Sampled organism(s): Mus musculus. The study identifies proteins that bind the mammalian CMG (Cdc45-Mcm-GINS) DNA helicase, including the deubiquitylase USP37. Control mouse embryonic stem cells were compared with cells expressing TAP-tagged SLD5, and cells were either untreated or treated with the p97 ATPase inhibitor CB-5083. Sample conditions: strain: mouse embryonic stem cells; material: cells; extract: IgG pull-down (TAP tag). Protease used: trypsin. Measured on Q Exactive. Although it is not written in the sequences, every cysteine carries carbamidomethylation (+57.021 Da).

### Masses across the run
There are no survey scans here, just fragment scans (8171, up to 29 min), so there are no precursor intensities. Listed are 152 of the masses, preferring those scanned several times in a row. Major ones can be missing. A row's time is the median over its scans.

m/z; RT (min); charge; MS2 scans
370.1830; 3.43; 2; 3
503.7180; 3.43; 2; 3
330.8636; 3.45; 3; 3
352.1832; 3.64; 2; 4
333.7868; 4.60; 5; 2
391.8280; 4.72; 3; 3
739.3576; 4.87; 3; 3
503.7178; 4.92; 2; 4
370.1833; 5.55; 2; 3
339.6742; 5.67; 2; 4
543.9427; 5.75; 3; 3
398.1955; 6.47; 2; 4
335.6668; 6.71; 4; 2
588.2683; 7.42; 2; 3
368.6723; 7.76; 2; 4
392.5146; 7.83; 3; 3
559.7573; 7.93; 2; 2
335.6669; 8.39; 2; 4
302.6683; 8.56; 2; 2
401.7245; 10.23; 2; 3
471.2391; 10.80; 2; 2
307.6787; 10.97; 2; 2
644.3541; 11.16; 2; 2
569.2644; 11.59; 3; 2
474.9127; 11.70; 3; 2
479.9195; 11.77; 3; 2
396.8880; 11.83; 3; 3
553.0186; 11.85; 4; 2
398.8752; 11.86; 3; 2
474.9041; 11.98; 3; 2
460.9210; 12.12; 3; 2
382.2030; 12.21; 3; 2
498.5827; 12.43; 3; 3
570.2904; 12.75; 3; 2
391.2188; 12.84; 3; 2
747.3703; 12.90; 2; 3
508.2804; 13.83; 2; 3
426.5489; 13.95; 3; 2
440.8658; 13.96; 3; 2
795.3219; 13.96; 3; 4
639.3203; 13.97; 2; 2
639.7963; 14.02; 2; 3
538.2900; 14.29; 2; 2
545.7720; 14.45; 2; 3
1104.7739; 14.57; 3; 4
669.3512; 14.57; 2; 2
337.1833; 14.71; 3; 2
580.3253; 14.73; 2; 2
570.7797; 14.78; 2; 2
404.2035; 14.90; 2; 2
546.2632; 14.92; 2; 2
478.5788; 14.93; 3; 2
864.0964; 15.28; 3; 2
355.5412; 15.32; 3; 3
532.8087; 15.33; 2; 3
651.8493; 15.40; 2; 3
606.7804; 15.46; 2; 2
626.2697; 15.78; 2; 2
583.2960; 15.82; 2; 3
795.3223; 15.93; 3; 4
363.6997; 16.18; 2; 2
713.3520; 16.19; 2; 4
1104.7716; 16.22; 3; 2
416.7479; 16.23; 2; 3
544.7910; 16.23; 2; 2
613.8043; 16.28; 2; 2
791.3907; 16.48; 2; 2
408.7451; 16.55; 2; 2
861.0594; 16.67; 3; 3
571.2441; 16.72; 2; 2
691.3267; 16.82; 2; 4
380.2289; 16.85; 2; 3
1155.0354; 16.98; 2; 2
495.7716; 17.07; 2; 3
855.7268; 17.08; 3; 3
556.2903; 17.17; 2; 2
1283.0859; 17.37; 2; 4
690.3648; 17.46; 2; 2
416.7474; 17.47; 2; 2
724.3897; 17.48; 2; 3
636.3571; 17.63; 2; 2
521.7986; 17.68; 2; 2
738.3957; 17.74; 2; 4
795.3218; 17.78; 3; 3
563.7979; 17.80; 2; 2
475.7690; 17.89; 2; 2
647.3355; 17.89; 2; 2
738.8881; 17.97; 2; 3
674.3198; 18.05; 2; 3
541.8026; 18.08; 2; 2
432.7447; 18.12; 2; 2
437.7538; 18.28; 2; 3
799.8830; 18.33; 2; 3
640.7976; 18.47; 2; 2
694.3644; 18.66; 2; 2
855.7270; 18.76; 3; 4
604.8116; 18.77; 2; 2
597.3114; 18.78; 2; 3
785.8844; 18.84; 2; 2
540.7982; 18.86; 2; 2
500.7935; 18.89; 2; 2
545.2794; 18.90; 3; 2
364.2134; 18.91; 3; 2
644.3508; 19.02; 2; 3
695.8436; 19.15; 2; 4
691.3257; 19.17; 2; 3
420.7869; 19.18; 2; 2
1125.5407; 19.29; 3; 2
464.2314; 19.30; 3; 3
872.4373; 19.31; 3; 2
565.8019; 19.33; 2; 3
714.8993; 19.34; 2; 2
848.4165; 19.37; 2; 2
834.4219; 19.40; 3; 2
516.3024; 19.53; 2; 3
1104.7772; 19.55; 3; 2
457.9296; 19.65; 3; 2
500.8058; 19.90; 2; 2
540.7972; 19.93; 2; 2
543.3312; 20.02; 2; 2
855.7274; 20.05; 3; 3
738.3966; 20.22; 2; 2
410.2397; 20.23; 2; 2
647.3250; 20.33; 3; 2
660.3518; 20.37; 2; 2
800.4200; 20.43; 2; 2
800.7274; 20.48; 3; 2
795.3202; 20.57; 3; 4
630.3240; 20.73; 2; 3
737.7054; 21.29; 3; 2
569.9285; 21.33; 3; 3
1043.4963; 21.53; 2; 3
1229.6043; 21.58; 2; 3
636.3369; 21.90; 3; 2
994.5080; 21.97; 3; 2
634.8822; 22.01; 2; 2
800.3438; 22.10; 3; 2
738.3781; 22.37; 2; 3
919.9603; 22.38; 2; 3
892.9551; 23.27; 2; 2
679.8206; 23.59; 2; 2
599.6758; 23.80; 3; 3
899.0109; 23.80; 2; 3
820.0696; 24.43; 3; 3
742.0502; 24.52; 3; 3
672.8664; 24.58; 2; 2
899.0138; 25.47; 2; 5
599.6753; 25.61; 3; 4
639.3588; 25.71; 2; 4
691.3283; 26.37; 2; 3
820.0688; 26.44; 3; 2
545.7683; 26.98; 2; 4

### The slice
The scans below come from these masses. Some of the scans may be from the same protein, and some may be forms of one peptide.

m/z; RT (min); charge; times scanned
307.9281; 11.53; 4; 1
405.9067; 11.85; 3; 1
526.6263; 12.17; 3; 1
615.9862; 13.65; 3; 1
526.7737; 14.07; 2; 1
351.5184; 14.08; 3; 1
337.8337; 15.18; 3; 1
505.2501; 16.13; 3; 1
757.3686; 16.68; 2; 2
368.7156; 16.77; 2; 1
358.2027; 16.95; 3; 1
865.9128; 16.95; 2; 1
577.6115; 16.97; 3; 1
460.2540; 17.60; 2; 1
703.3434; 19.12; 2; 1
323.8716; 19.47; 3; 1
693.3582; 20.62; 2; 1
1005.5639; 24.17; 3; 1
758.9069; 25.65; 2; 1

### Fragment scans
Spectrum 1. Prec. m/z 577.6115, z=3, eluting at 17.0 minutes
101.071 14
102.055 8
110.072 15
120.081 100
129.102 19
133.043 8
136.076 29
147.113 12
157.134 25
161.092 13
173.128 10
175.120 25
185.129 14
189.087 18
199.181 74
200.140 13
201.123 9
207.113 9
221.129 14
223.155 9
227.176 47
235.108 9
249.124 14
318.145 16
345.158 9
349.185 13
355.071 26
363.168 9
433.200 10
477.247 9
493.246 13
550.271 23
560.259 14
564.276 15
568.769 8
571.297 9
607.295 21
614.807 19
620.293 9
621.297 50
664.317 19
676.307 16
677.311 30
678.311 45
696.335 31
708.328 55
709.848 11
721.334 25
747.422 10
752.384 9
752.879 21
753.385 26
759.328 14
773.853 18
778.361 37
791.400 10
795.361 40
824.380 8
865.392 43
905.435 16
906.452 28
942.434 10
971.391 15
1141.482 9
Fragment annotation: {"y1": 175.12, "y5": 493.25, "y6": 550.27, "y7": 607.30, "y8": 664.32, "y9": 721.33, "y10": 778.36, "y11": 865.39, "y11^2+": 433.20, "b2": 189.09, "b9^2+": 477.25, "b3-H2O": 318.15, "a2": 161.09, "immonium F": 120.08}
Candidate sequences:
1) TSFTSVSRSGGGGGGGFGR, probability 0.99

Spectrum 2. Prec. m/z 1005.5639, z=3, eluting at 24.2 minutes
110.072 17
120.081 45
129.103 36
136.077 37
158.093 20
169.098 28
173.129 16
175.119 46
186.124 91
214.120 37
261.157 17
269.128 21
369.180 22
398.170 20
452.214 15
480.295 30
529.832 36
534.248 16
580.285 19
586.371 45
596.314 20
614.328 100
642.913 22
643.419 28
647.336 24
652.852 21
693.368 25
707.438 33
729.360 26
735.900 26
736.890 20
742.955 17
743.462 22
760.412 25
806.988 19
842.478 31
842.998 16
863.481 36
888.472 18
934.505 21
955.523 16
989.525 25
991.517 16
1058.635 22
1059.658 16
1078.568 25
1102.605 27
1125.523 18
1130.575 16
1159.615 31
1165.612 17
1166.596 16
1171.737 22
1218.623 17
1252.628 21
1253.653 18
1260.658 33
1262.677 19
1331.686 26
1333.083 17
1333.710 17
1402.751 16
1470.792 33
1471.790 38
Fragment annotation: {"y1": 175.12, "y5": 614.33, "y6": 729.36, "y8": 955.52, "y9": 1102.61, "y10": 1159.62, "y11": 1260.66, "y12": 1331.69, "y13": 1402.75, "b9^2+": 480.30, "b10": 1058.64, "b10^2+": 529.83, "b11": 1171.74, "b11^2+": 586.37, "b12^2+": 642.91, "b13^2+": 707.44, "b14^2+": 742.96, "b15^2+": 806.99, "y1-NH3": 158.09, "y5-H2O": 596.31, "y13-NH3^2+": 693.37, "immonium H": 110.07, "immonium F": 120.08, "b12^2+ M+1": 643.42, "b14^2+ M+1": 743.46}
Candidate sequences:
1) HILRPGTALVLLEAQAATGFIIDPVENR, probability 0.99

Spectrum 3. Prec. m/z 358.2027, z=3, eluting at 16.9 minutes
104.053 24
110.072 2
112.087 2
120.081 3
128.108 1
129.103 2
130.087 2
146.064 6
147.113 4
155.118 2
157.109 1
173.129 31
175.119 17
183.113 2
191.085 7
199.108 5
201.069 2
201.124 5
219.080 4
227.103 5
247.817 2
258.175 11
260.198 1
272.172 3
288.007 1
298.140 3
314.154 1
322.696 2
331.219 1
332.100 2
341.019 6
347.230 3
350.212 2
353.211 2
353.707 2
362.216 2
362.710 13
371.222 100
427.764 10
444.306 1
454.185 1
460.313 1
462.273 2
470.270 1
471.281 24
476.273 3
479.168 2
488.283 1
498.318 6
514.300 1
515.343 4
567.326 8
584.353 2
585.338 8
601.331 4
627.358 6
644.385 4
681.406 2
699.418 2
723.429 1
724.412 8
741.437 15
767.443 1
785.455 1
Fragment annotation: {"y1": 175.12, "y2": 331.22, "y3": 444.31, "y4": 515.34, "y4^2+": 258.18, "y5": 644.39, "y5^2+": 322.70, "y6": 741.44, "y6^2+": 371.22, "y6^3+": 247.82, "y7^2+": 427.76, "y8^2+": 471.28, "b2": 219.08, "y1-H2O": 157.11, "y4-NH3": 498.32, "y5-NH3": 627.36, "y6-H2O": 723.43, "y6-NH3": 724.41, "y6-H2O^2+": 362.22, "y6-NH3^2+": 362.71, "y8-H2O^2+": 462.27, "b2-H2O": 201.07, "b3-H2O": 314.15, "a2": 191.09, "SI-CO internal": 173.13, "SI-H2O internal": 183.11, "PE-CO internal": 199.11, "SI internal": 201.12, "PE internal": 227.10, "PEA internal": 298.14, "EALR internal": 470.27, "PEALR internal": 567.33, "immonium M": 104.05, "immonium R-NH3": 112.09}
Candidate sequences:
1) MSIPEALRR, probability 0.99

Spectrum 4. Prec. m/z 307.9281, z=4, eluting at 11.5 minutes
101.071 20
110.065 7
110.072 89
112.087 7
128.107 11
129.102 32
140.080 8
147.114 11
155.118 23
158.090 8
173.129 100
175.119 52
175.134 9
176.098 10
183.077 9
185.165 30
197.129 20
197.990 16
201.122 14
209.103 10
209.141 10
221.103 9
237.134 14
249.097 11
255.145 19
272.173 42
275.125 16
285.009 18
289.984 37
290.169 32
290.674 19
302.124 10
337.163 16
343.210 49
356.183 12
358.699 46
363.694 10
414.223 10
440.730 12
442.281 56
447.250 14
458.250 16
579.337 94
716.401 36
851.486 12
Fragment annotation: {"y1": 175.12, "y2": 272.17, "y3": 343.21, "y4": 442.28, "y5": 579.34, "y5^2+": 290.17, "y6": 716.40, "y6^2+": 358.70, "y8^2+": 458.25, "b2": 201.12, "y1-NH3": 158.09, "y2-NH3": 255.15, "y7-NH3^2+": 414.22, "a2": 173.13, "HV-CO internal": 209.14, "HV internal": 237.13, "HH internal": 275.13, "AQH internal": 337.16, "immonium Q": 101.07, "immonium H": 110.07, "immonium R-NH3": 112.09}
Candidate sequences:
1) TVIAQHHVAPR, probability 0.99

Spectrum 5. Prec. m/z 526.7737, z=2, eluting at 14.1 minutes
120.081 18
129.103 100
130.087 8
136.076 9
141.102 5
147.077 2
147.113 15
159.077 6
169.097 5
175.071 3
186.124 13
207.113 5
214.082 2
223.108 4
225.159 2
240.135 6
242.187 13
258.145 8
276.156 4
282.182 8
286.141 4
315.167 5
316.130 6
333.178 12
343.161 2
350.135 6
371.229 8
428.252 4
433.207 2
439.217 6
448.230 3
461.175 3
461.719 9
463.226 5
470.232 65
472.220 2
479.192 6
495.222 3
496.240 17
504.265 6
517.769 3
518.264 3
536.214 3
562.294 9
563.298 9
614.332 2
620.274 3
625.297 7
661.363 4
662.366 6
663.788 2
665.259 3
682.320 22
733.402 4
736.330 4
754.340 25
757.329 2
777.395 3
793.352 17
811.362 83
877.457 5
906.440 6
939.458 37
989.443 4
Fragment annotation: {"y1": 147.11, "y2": 276.16, "y3": 439.22, "y4": 625.30, "y5": 682.32, "y6": 811.36, "b2": 242.19, "b3": 371.23, "b4": 428.25, "b5": 614.33, "b6": 777.40, "b7": 906.44, "y1-H2O": 129.10, "y1-NH3": 130.09, "y2-H2O": 258.15, "y6-H2O": 793.35, "b2-NH3": 225.16, "precursor-H2O^2+": 517.77, "precursor-NH3^2+": 518.26, "WYE internal": 479.19, "EGWY internal": 536.21, "immonium Y": 136.08}
Candidate sequences:
1) KIEGWYEK, probability 0.60
2) IKEGWYEK, probability 0.40
Protein: Keratin, type I cytoskeletal 26 (Krt26, Q3TRJ4) (or a close relative), a common contaminant, if the peptide is right

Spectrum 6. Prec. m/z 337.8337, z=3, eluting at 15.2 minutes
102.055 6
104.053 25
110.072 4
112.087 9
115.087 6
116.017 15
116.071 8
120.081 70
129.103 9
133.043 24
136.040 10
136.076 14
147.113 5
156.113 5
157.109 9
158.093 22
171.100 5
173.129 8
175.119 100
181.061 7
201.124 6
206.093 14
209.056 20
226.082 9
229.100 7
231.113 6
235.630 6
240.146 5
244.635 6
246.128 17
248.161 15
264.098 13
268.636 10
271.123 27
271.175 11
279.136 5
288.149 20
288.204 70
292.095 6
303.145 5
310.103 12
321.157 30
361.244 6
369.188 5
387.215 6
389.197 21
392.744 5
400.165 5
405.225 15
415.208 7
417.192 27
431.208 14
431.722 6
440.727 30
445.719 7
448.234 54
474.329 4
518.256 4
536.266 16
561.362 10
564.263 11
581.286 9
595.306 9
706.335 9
Fragment annotation: {"y1": 175.12, "y2": 288.20, "y3": 448.23, "y4": 595.31, "y6^2+": 440.73, "b2": 288.15, "b3": 417.19, "b4": 564.26, "y1-H2O": 157.11, "y1-NH3": 158.09, "y2-NH3": 271.18, "y3-NH3": 431.21, "y5-H2O": 706.34, "y6-H2O^2+": 431.72, "b2-NH3": 271.12, "b3-NH3": 400.17, "a3": 389.20, "a4": 536.27, "immonium E": 102.06, "immonium M": 104.05, "immonium R-NH3": 112.09, "immonium F": 120.08, "immonium C(cam)": 133.04}
Candidate sequences:
1) MREFCIR, probability 0.99
Protein: Bleomycin hydrolase (Blmh, Q8R016)

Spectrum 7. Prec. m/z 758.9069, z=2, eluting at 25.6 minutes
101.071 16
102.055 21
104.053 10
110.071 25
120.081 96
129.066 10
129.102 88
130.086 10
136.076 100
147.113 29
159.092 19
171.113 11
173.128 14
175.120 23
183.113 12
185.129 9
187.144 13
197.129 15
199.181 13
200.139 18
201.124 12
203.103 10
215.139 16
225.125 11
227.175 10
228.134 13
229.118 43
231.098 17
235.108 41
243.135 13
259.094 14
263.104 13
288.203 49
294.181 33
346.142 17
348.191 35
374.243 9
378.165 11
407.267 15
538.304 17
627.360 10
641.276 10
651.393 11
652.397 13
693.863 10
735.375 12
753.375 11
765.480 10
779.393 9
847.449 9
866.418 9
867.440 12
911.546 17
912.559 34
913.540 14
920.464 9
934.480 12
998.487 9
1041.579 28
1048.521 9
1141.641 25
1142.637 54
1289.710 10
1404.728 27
Fragment annotation: {"y1": 147.11, "y2": 294.18, "y3": 407.27, "y4": 538.30, "y5": 651.39, "y7": 911.55, "y9": 1141.64, "b2": 229.12, "b7": 866.42, "y1-H2O": 129.10, "y1-NH3": 130.09, "y11-NH3^2+": 693.86, "a2": 201.12, "a3": 348.19, "FLL internal": 374.24, "FTE internal": 378.17, "immonium E": 102.06, "immonium M": 104.05, "immonium F": 120.08}
Candidate sequences:
1) LDFTEFLLMIFK, probability 0.65
2) LDFTEFILMIFK, probability 0.35

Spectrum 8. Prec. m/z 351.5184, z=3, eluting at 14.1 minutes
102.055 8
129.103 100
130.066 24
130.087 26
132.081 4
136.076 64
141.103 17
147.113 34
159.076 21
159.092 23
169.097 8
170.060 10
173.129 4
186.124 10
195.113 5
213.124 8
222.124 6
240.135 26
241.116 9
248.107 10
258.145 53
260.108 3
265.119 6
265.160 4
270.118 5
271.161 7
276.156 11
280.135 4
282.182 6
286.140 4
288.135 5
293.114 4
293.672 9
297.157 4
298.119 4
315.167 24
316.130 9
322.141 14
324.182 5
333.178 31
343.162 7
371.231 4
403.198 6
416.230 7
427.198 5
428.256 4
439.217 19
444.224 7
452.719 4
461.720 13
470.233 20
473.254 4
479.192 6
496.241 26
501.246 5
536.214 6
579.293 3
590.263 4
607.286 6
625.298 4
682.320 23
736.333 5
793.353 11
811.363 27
Fragment annotation: {"y1": 147.11, "y2": 276.16, "y3": 439.22, "y4": 625.30, "y5": 682.32, "y6": 811.36, "b3": 371.23, "b4": 428.26, "y1-H2O": 129.10, "y1-NH3": 130.09, "y2-H2O": 258.15, "y4-H2O": 607.29, "y6-H2O": 793.35, "WYE internal": 479.19, "EGWY internal": 536.21, "immonium E": 102.06, "immonium Y": 136.08, "immonium W": 159.09}
Candidate sequences:
1) KIEGWYEK, probability 0.98
Protein: Keratin, type I cytoskeletal 26 (Krt26, Q3TRJ4) (or a close relative), a common contaminant

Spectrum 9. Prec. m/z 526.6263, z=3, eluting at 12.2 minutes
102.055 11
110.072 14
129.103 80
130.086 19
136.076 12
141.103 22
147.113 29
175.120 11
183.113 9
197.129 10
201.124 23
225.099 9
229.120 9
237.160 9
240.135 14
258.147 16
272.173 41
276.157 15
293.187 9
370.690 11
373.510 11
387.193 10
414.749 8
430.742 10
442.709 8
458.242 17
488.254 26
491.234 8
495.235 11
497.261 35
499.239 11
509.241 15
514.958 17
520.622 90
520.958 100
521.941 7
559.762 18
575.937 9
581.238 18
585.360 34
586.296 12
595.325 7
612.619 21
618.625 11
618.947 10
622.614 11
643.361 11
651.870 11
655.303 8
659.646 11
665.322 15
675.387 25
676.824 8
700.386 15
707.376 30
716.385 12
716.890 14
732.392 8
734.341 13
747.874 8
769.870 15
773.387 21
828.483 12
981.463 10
Fragment annotation: {"y1": 147.11, "y2": 276.16, "y5": 585.36, "y5^2+": 293.19, "y6": 700.39, "y7": 828.48, "y7^2+": 414.75, "y11^2+": 675.39, "b2": 229.12, "b8^2+": 497.26, "b10^2+": 595.33, "b11^2+": 651.87, "b12^2+": 716.39, "y1-H2O": 129.10, "y1-NH3": 130.09, "y2-H2O": 258.15, "b6-H2O": 732.39, "b7-H2O^2+": 430.74, "b8-H2O^2+": 488.25, "b11-NH3^2+": 643.36, "b12-H2O^2+": 707.38, "a1": 102.06, "a2": 201.12, "precursor-H2O^3+": 520.62, "precursor-NH3^3+": 520.96, "PV internal": 197.13, "immonium H": 110.07, "b12^2+ M+1": 716.89}
Candidate sequences:
1) EVVRHEKDPVLEK, probability 0.99

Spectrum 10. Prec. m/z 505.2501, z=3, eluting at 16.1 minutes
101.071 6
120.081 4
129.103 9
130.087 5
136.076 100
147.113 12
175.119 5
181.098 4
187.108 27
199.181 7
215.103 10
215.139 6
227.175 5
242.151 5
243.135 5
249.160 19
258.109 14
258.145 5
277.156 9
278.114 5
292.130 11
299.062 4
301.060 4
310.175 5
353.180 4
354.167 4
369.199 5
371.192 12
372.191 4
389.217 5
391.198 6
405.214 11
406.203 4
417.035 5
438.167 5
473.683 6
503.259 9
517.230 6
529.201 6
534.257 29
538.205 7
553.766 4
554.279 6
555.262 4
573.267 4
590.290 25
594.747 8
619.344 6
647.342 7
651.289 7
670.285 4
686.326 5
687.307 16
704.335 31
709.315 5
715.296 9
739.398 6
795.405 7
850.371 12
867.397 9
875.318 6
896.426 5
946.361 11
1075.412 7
Fragment annotation: {"y1": 147.11, "y3": 389.22, "y4": 503.26, "y5": 590.29, "y6": 704.34, "y7": 867.40, "y9^2+": 555.26, "b2": 277.16, "b3": 405.21, "b4": 534.26, "b5": 647.34, "y1-H2O": 129.10, "y1-NH3": 130.09, "y2-NH3": 258.15, "y3-NH3": 372.19, "y5-NH3": 573.27, "y6-H2O": 686.33, "y6-NH3": 687.31, "y7-NH3": 850.37, "b4-NH3": 517.23, "a2": 249.16, "a5": 619.34, "EI-CO internal": 215.14, "LQ internal": 242.15, "EI internal": 243.14, "QE internal": 258.11, "YN internal": 278.11, "LQE-H2O internal": 353.18, "LQE internal": 371.19, "IYN internal": 391.20, "immonium Q": 101.07, "immonium Y": 136.08}
Candidate sequences:
1) YLQEIYNSNNQK, probability 0.90

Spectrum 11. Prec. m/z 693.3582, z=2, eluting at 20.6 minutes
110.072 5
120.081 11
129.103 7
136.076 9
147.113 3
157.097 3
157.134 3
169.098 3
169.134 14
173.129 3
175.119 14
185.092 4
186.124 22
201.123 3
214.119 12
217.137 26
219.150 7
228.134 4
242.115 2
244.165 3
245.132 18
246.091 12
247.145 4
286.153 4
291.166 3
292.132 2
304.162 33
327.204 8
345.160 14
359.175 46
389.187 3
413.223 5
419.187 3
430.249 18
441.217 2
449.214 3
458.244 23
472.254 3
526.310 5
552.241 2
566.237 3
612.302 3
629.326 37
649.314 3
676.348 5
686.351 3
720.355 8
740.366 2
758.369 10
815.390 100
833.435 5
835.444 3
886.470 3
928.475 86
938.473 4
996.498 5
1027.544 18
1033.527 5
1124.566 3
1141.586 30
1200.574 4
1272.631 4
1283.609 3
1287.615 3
Fragment annotation: {"y1": 175.12, "y2": 304.16, "y3": 419.19, "y5": 629.33, "y6": 758.37, "y7": 815.39, "y8": 928.48, "y9": 1027.54, "y10": 1141.59, "y11": 1272.63, "b2": 245.13, "b3": 359.18, "b4": 458.24, "y2-H2O": 286.15, "y5-NH3": 612.30, "y10-NH3": 1124.57, "b4-NH3": 441.22, "b7-NH3": 740.37, "a2": 217.14, "a4": 430.25, "NV-CO internal": 186.12, "NV internal": 214.12, "MN internal": 246.09, "NVI internal": 327.20, "MNV internal": 345.16}
Candidate sequences:
1) IMNVIGEPIDER, probability 0.99
Protein: ATP synthase F(1) complex catalytic subunit beta, mitochondrial (Atp5f1b, P56480)

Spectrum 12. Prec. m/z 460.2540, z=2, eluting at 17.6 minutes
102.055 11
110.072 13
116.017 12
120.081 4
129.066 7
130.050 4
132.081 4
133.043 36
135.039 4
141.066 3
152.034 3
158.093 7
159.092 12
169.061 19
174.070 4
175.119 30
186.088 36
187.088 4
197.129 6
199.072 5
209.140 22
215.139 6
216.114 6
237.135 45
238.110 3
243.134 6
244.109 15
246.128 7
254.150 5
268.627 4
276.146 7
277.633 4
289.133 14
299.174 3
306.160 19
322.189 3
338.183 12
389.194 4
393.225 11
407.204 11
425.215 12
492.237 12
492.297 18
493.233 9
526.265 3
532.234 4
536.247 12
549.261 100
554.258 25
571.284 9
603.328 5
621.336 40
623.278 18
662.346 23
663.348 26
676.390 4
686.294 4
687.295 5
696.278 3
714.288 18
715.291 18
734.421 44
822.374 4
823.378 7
Fragment annotation: {"y1": 175.12, "y2": 322.19, "y3": 393.23, "y4": 492.30, "y5": 621.34, "y6": 734.42, "b2": 186.09, "b3": 299.17, "y5-H2O": 603.33, "b2-NH3": 169.06, "a2": 158.09, "immonium E": 102.06, "immonium F": 120.08}
Candidate sequences:
1) GQIEVAFR, probability 0.99
Protein: Histidine ammonia-lyase (Hal, P35492)
Another precursor seems to contribute: HVTSECLGWMR/3 at m/z 459.21, with b2 237.14, y2 306.16, b3 338.18, b4 425.22, y3 492.24, y4 549.26, b5 554.26, y5 662.35, b6 714.29, y6 822.37

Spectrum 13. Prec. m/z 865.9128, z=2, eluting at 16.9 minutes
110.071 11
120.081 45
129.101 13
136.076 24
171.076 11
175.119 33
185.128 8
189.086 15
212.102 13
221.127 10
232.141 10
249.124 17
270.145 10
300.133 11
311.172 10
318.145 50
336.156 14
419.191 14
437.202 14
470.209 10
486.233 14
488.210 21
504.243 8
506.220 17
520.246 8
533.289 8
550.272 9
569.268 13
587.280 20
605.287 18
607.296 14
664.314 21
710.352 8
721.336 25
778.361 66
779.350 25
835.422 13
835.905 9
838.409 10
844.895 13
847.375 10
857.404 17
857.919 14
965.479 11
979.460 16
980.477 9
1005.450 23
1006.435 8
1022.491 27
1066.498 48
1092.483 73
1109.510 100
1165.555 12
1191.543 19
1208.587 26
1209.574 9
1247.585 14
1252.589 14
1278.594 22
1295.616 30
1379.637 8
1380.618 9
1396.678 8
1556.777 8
Same neutral mass as scan 1, in a different charge state and at about the same time. Shared peaks include that scan's b2, y1, y6, y7, y8, y9 and y10.
Fragment annotation: {"y1": 175.12, "y2": 232.14, "y6": 550.27, "y7": 607.30, "y8": 664.31, "y9": 721.34, "y10": 778.36, "b2": 189.09, "b3": 336.16, "b4": 437.20, "y11-H2O": 847.38, "b2-H2O": 171.08, "b3-H2O": 318.15, "b4-H2O": 419.19, "b5-H2O": 506.22, "b6-H2O": 605.29, "precursor-NH3^2+": 857.40, "immonium F": 120.08}
Candidate sequences:
1) TSFTSVSRSGGGGGGGFGR, probability 0.99

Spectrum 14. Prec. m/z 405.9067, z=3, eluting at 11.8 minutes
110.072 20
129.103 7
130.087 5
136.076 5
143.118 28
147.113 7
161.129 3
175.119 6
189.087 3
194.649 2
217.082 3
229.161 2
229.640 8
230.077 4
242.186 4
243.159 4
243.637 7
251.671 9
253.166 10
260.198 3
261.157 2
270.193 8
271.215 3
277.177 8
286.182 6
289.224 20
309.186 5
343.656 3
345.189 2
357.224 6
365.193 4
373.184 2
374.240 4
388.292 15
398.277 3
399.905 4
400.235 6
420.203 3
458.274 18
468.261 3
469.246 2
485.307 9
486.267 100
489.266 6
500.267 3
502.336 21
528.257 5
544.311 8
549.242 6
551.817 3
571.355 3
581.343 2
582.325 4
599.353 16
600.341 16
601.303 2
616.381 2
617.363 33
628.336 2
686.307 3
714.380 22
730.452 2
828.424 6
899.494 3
Fragment annotation: {"y1": 147.11, "y3": 388.29, "y3^2+": 194.65, "y4": 502.34, "y4^2+": 251.67, "y5": 617.36, "y5^2+": 309.19, "y6": 730.45, "y9^2+": 551.82, "b2": 270.19, "b3": 357.22, "b4": 486.27, "b4^2+": 243.64, "b5": 599.35, "b6": 714.38, "b7": 828.42, "y1-H2O": 129.10, "y1-NH3": 130.09, "y4-NH3": 485.31, "y4-NH3^2+": 243.16, "y5-NH3": 600.34, "b2-NH3": 253.17, "b4-H2O": 468.26, "b4-NH3": 469.25, "b5-H2O": 581.34, "b5-NH3": 582.33, "a4": 458.27, "a5": 571.36, "precursor-H2O^3+": 399.91, "precursor-NH3^3+": 400.24, "SE-CO internal": 189.09, "SE internal": 217.08, "DN internal": 230.08, "LK internal": 242.19, "RSE internal": 373.18}
Candidate sequences:
1) LRSEIDNLKK, probability 0.98
Protein: Keratin 90 (Krt90, E9Q1Z0) (or a close relative)

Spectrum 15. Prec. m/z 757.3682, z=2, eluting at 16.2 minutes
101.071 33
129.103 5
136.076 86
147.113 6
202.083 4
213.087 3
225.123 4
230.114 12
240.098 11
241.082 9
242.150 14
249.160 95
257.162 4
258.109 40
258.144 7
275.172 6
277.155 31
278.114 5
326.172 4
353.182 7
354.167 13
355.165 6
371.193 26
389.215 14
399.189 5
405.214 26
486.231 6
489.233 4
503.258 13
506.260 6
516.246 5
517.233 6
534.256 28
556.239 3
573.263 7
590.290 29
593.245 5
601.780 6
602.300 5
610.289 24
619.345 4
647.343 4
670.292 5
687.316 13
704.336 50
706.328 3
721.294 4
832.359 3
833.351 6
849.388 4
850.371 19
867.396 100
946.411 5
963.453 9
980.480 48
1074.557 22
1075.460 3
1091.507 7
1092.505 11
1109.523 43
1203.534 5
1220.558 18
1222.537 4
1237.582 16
The same neutral mass as scan 10, in a different charge state and at about the same time. The peaks in common include scan 10's b4, b5, y1, y3, y4, y5, y6 and y7.
Fragment annotation: {"y1": 147.11, "y2": 275.17, "y3": 389.22, "y4": 503.26, "y5": 590.29, "y6": 704.34, "y7": 867.40, "y8": 980.48, "y9": 1109.52, "y10": 1237.58, "b2": 277.16, "b3": 405.21, "b4": 534.26, "b5": 647.34, "y1-H2O": 129.10, "y2-H2O": 257.16, "y2-NH3": 258.14, "y4-NH3": 486.23, "y5-NH3": 573.26, "y7-H2O": 849.39, "y7-NH3": 850.37, "y8-NH3": 963.45, "y9-H2O": 1091.51, "y9-NH3": 1092.51, "y10-NH3": 1220.56, "y10-H2O^2+": 610.29, "b4-H2O": 516.25, "b4-NH3": 517.23, "b10-NH3": 1222.54, "a2": 249.16, "a4": 506.26, "a5": 619.35, "NS internal": 202.08, "QE-CO internal": 230.11, "QE-H2O internal": 240.10, "LQ internal": 242.15, "QE internal": 258.11, "YN internal": 278.11, "LQE-H2O internal": 353.18, "LQE internal": 371.19, "immonium Q": 101.07, "immonium Y": 136.08}
Candidate sequences:
1) YLQEIYNSNNQK, probability 0.99

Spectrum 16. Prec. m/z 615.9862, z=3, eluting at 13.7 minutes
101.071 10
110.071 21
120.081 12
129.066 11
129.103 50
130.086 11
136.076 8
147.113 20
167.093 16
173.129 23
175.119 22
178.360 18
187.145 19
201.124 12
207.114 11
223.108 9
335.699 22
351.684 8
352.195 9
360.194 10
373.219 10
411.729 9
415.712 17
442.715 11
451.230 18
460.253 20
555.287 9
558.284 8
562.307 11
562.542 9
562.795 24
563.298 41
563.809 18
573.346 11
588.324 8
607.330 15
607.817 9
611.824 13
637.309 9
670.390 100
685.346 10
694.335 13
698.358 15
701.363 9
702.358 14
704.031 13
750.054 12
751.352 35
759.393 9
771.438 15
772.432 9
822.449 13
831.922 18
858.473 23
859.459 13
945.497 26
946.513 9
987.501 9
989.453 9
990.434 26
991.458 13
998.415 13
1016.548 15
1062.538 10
Fragment annotation: {"y1": 175.12, "y3": 373.22, "y4": 460.25, "y6": 670.39, "y6^2+": 335.70, "b6": 702.36, "b6^2+": 351.68, "b13^2+": 637.31, "b14-NH3^2+": 685.35, "immonium Y": 136.08}
Candidate sequences:
1) GPRDLYGVSSSGPLSPTR, probability 0.90
Protein: Cytosolic carboxypeptidase 3 (Agbl3, Q8CDP0)

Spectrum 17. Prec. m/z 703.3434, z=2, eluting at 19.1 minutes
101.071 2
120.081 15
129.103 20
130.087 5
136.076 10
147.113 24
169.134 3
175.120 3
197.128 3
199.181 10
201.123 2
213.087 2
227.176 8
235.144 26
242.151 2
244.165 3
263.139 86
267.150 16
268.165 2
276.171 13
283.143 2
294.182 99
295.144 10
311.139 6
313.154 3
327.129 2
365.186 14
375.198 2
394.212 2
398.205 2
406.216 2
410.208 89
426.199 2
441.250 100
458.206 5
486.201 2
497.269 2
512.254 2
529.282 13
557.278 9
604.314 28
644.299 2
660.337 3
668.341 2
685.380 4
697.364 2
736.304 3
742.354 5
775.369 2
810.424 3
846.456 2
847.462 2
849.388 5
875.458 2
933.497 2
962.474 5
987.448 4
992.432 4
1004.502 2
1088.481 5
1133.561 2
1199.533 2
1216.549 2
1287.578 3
Fragment annotation: no assignments
Candidate sequences: no confident match

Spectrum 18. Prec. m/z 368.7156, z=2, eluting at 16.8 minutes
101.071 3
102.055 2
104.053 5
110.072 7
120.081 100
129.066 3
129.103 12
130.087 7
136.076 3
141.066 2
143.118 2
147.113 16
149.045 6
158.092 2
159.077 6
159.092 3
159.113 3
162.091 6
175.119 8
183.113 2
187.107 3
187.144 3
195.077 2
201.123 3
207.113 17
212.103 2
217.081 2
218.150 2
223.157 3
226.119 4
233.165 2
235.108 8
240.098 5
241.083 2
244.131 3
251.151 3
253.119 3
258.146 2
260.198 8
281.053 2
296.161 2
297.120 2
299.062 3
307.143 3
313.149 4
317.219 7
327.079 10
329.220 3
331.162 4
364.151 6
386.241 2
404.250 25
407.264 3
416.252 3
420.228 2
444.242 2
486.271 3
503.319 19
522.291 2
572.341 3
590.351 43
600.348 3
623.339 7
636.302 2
Fragment annotation: no assignments
Candidate sequences: unidentified

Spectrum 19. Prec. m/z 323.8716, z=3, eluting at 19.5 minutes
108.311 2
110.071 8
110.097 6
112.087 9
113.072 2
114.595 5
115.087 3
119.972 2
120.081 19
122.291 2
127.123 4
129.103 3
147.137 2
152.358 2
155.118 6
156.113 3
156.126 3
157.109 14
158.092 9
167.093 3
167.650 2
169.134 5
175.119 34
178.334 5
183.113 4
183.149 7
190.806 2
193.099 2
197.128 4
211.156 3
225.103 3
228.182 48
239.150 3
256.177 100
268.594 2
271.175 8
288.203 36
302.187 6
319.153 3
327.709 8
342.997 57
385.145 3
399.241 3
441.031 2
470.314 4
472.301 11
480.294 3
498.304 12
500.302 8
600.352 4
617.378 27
Fragment annotation: no assignments
Candidate sequences: unknown

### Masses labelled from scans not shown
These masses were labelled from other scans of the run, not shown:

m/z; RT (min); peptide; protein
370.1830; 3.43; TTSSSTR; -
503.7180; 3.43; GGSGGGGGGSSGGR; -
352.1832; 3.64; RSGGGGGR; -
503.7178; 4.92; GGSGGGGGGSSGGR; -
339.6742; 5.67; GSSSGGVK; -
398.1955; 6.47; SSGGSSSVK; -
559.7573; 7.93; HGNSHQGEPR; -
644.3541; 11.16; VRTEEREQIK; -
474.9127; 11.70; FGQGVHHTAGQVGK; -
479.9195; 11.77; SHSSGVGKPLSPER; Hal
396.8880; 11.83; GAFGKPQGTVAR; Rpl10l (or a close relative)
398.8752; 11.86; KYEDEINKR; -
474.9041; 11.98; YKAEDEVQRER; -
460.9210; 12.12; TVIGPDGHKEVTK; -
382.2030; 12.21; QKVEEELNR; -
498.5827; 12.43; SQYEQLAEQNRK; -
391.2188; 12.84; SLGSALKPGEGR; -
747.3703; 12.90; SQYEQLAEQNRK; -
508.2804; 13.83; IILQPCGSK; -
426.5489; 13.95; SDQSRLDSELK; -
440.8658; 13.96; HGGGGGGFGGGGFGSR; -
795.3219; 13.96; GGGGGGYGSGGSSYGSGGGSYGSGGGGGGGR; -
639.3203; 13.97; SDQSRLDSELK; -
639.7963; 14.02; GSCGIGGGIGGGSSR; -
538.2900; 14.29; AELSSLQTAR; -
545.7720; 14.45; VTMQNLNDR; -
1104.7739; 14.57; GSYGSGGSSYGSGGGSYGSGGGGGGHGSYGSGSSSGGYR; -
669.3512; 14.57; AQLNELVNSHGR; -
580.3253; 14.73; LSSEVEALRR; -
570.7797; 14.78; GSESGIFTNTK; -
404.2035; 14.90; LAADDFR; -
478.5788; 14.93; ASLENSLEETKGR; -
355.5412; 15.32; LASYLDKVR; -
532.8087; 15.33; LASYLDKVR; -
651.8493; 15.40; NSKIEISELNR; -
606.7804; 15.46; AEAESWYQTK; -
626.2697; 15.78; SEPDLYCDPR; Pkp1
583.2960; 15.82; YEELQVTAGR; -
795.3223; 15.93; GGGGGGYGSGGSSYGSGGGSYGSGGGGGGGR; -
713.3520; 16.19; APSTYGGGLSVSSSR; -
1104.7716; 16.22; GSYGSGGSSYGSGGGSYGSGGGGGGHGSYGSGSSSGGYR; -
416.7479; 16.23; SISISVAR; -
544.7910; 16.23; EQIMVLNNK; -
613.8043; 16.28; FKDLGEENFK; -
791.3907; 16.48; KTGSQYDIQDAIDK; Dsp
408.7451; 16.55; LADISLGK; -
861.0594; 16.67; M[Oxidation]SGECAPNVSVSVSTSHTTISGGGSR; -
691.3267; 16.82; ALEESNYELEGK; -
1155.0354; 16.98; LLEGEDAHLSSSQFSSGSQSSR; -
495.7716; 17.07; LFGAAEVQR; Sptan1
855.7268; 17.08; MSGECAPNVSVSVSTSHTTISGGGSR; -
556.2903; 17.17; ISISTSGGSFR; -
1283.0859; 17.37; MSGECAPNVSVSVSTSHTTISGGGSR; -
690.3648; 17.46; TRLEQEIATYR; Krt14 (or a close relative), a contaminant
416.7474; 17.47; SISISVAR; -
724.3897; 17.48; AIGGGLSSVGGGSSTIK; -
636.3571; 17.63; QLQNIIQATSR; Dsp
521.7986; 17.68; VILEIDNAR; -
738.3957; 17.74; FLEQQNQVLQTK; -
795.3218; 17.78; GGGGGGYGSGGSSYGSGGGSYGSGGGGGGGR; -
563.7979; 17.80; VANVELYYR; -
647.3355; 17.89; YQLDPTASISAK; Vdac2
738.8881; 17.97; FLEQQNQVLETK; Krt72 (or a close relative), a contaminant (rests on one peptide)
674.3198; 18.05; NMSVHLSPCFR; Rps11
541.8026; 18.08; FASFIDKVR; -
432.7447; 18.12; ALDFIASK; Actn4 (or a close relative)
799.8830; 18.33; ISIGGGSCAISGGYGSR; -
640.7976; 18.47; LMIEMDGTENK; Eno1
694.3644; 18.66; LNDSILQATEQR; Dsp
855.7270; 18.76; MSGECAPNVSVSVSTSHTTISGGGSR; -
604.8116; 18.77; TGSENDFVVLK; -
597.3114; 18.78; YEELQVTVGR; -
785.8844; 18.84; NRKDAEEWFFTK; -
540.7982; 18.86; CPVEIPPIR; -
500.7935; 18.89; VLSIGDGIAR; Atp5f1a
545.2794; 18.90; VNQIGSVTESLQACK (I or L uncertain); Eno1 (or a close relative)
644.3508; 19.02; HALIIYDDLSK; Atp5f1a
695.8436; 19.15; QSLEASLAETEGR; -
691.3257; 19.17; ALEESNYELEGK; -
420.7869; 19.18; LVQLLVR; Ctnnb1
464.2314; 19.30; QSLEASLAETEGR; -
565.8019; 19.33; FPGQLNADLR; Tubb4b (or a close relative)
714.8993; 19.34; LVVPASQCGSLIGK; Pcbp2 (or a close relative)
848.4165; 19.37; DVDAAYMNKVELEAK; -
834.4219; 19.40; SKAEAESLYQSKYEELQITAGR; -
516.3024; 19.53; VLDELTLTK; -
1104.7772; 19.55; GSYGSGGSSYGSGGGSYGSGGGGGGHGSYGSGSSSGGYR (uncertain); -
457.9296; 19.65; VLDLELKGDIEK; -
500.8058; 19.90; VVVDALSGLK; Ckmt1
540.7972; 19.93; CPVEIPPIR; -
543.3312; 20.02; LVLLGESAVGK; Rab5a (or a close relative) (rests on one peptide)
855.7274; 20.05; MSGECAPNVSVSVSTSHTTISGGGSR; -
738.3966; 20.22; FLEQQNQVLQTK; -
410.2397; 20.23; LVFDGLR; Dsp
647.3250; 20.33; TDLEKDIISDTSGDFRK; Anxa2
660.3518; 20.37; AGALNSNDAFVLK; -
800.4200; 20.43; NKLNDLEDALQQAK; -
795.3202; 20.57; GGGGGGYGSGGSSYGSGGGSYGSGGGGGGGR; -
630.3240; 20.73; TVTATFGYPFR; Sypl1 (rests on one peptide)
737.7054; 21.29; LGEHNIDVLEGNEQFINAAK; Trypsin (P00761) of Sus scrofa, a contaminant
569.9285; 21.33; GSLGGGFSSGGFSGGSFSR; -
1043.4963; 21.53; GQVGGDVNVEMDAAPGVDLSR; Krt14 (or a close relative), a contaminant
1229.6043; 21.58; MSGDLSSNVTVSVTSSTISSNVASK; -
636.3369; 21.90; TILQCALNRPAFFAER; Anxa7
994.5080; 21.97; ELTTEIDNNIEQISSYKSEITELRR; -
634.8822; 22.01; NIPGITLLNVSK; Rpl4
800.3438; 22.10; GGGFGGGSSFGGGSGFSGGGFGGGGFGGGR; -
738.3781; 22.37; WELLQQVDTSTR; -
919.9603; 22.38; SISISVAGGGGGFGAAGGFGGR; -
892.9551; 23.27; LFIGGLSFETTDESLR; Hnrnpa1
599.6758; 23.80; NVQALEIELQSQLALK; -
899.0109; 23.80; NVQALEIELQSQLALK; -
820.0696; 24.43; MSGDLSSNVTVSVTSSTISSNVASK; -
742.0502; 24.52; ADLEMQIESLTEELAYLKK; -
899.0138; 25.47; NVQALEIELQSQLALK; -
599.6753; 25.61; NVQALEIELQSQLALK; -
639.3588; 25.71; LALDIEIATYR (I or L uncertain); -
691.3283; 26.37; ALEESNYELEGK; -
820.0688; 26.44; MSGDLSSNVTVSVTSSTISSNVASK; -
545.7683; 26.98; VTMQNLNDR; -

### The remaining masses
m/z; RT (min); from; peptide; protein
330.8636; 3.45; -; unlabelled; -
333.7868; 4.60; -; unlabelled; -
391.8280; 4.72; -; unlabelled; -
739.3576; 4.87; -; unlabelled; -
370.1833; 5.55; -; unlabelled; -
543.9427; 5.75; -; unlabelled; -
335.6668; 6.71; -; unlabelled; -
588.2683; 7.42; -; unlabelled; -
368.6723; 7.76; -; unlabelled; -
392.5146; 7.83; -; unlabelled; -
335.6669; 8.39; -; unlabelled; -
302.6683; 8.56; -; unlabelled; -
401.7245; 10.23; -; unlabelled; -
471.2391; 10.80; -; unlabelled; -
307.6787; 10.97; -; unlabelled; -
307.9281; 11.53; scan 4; TVIAQHHVAPR; -
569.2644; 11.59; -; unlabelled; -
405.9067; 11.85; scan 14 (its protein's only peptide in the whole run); LRSEIDNLKK; Krt90 (or a close relative) (rests on one peptide)
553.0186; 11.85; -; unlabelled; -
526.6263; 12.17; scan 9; EVVRHEKDPVLEK; -
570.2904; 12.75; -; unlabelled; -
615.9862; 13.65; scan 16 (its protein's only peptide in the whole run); GPRDLYGVSSSGPLSPTR; Agbl3 (rests on one peptide)
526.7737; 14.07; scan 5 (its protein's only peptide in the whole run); KIEGWYEK (uncertain); Krt26 (or a close relative), a contaminant, if the peptide is right (rests on one peptide)
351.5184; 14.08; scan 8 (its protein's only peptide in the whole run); KIEGWYEK; Krt26 (or a close relative), a contaminant (rests on one peptide)
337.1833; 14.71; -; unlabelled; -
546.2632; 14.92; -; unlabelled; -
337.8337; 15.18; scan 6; MREFCIR; Blmh
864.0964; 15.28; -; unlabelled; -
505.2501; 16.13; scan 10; YLQEIYNSNNQK; -
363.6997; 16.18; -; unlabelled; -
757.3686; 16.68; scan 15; YLQEIYNSNNQK; -
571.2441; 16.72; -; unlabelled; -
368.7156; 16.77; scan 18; unlabelled; -
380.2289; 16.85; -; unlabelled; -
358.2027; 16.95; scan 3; MSIPEALRR; -
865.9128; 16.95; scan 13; TSFTSVSRSGGGGGGGFGR; -
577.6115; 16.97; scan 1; TSFTSVSRSGGGGGGGFGR; -
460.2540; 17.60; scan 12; GQIEVAFR; Hal
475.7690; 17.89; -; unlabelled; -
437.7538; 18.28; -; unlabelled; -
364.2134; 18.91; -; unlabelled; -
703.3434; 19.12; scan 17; unlabelled; -
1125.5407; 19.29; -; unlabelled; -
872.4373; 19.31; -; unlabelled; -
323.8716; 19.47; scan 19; unlabelled; -
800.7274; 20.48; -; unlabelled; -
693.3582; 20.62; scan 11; IMNVIGEPIDER; Atp5f1b
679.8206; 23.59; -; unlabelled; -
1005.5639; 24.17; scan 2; HILRPGTALVLLEAQAATGFIIDPVENR; -
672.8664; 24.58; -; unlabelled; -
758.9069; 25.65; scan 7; LDFTEFLLMIFK (I or L uncertain); -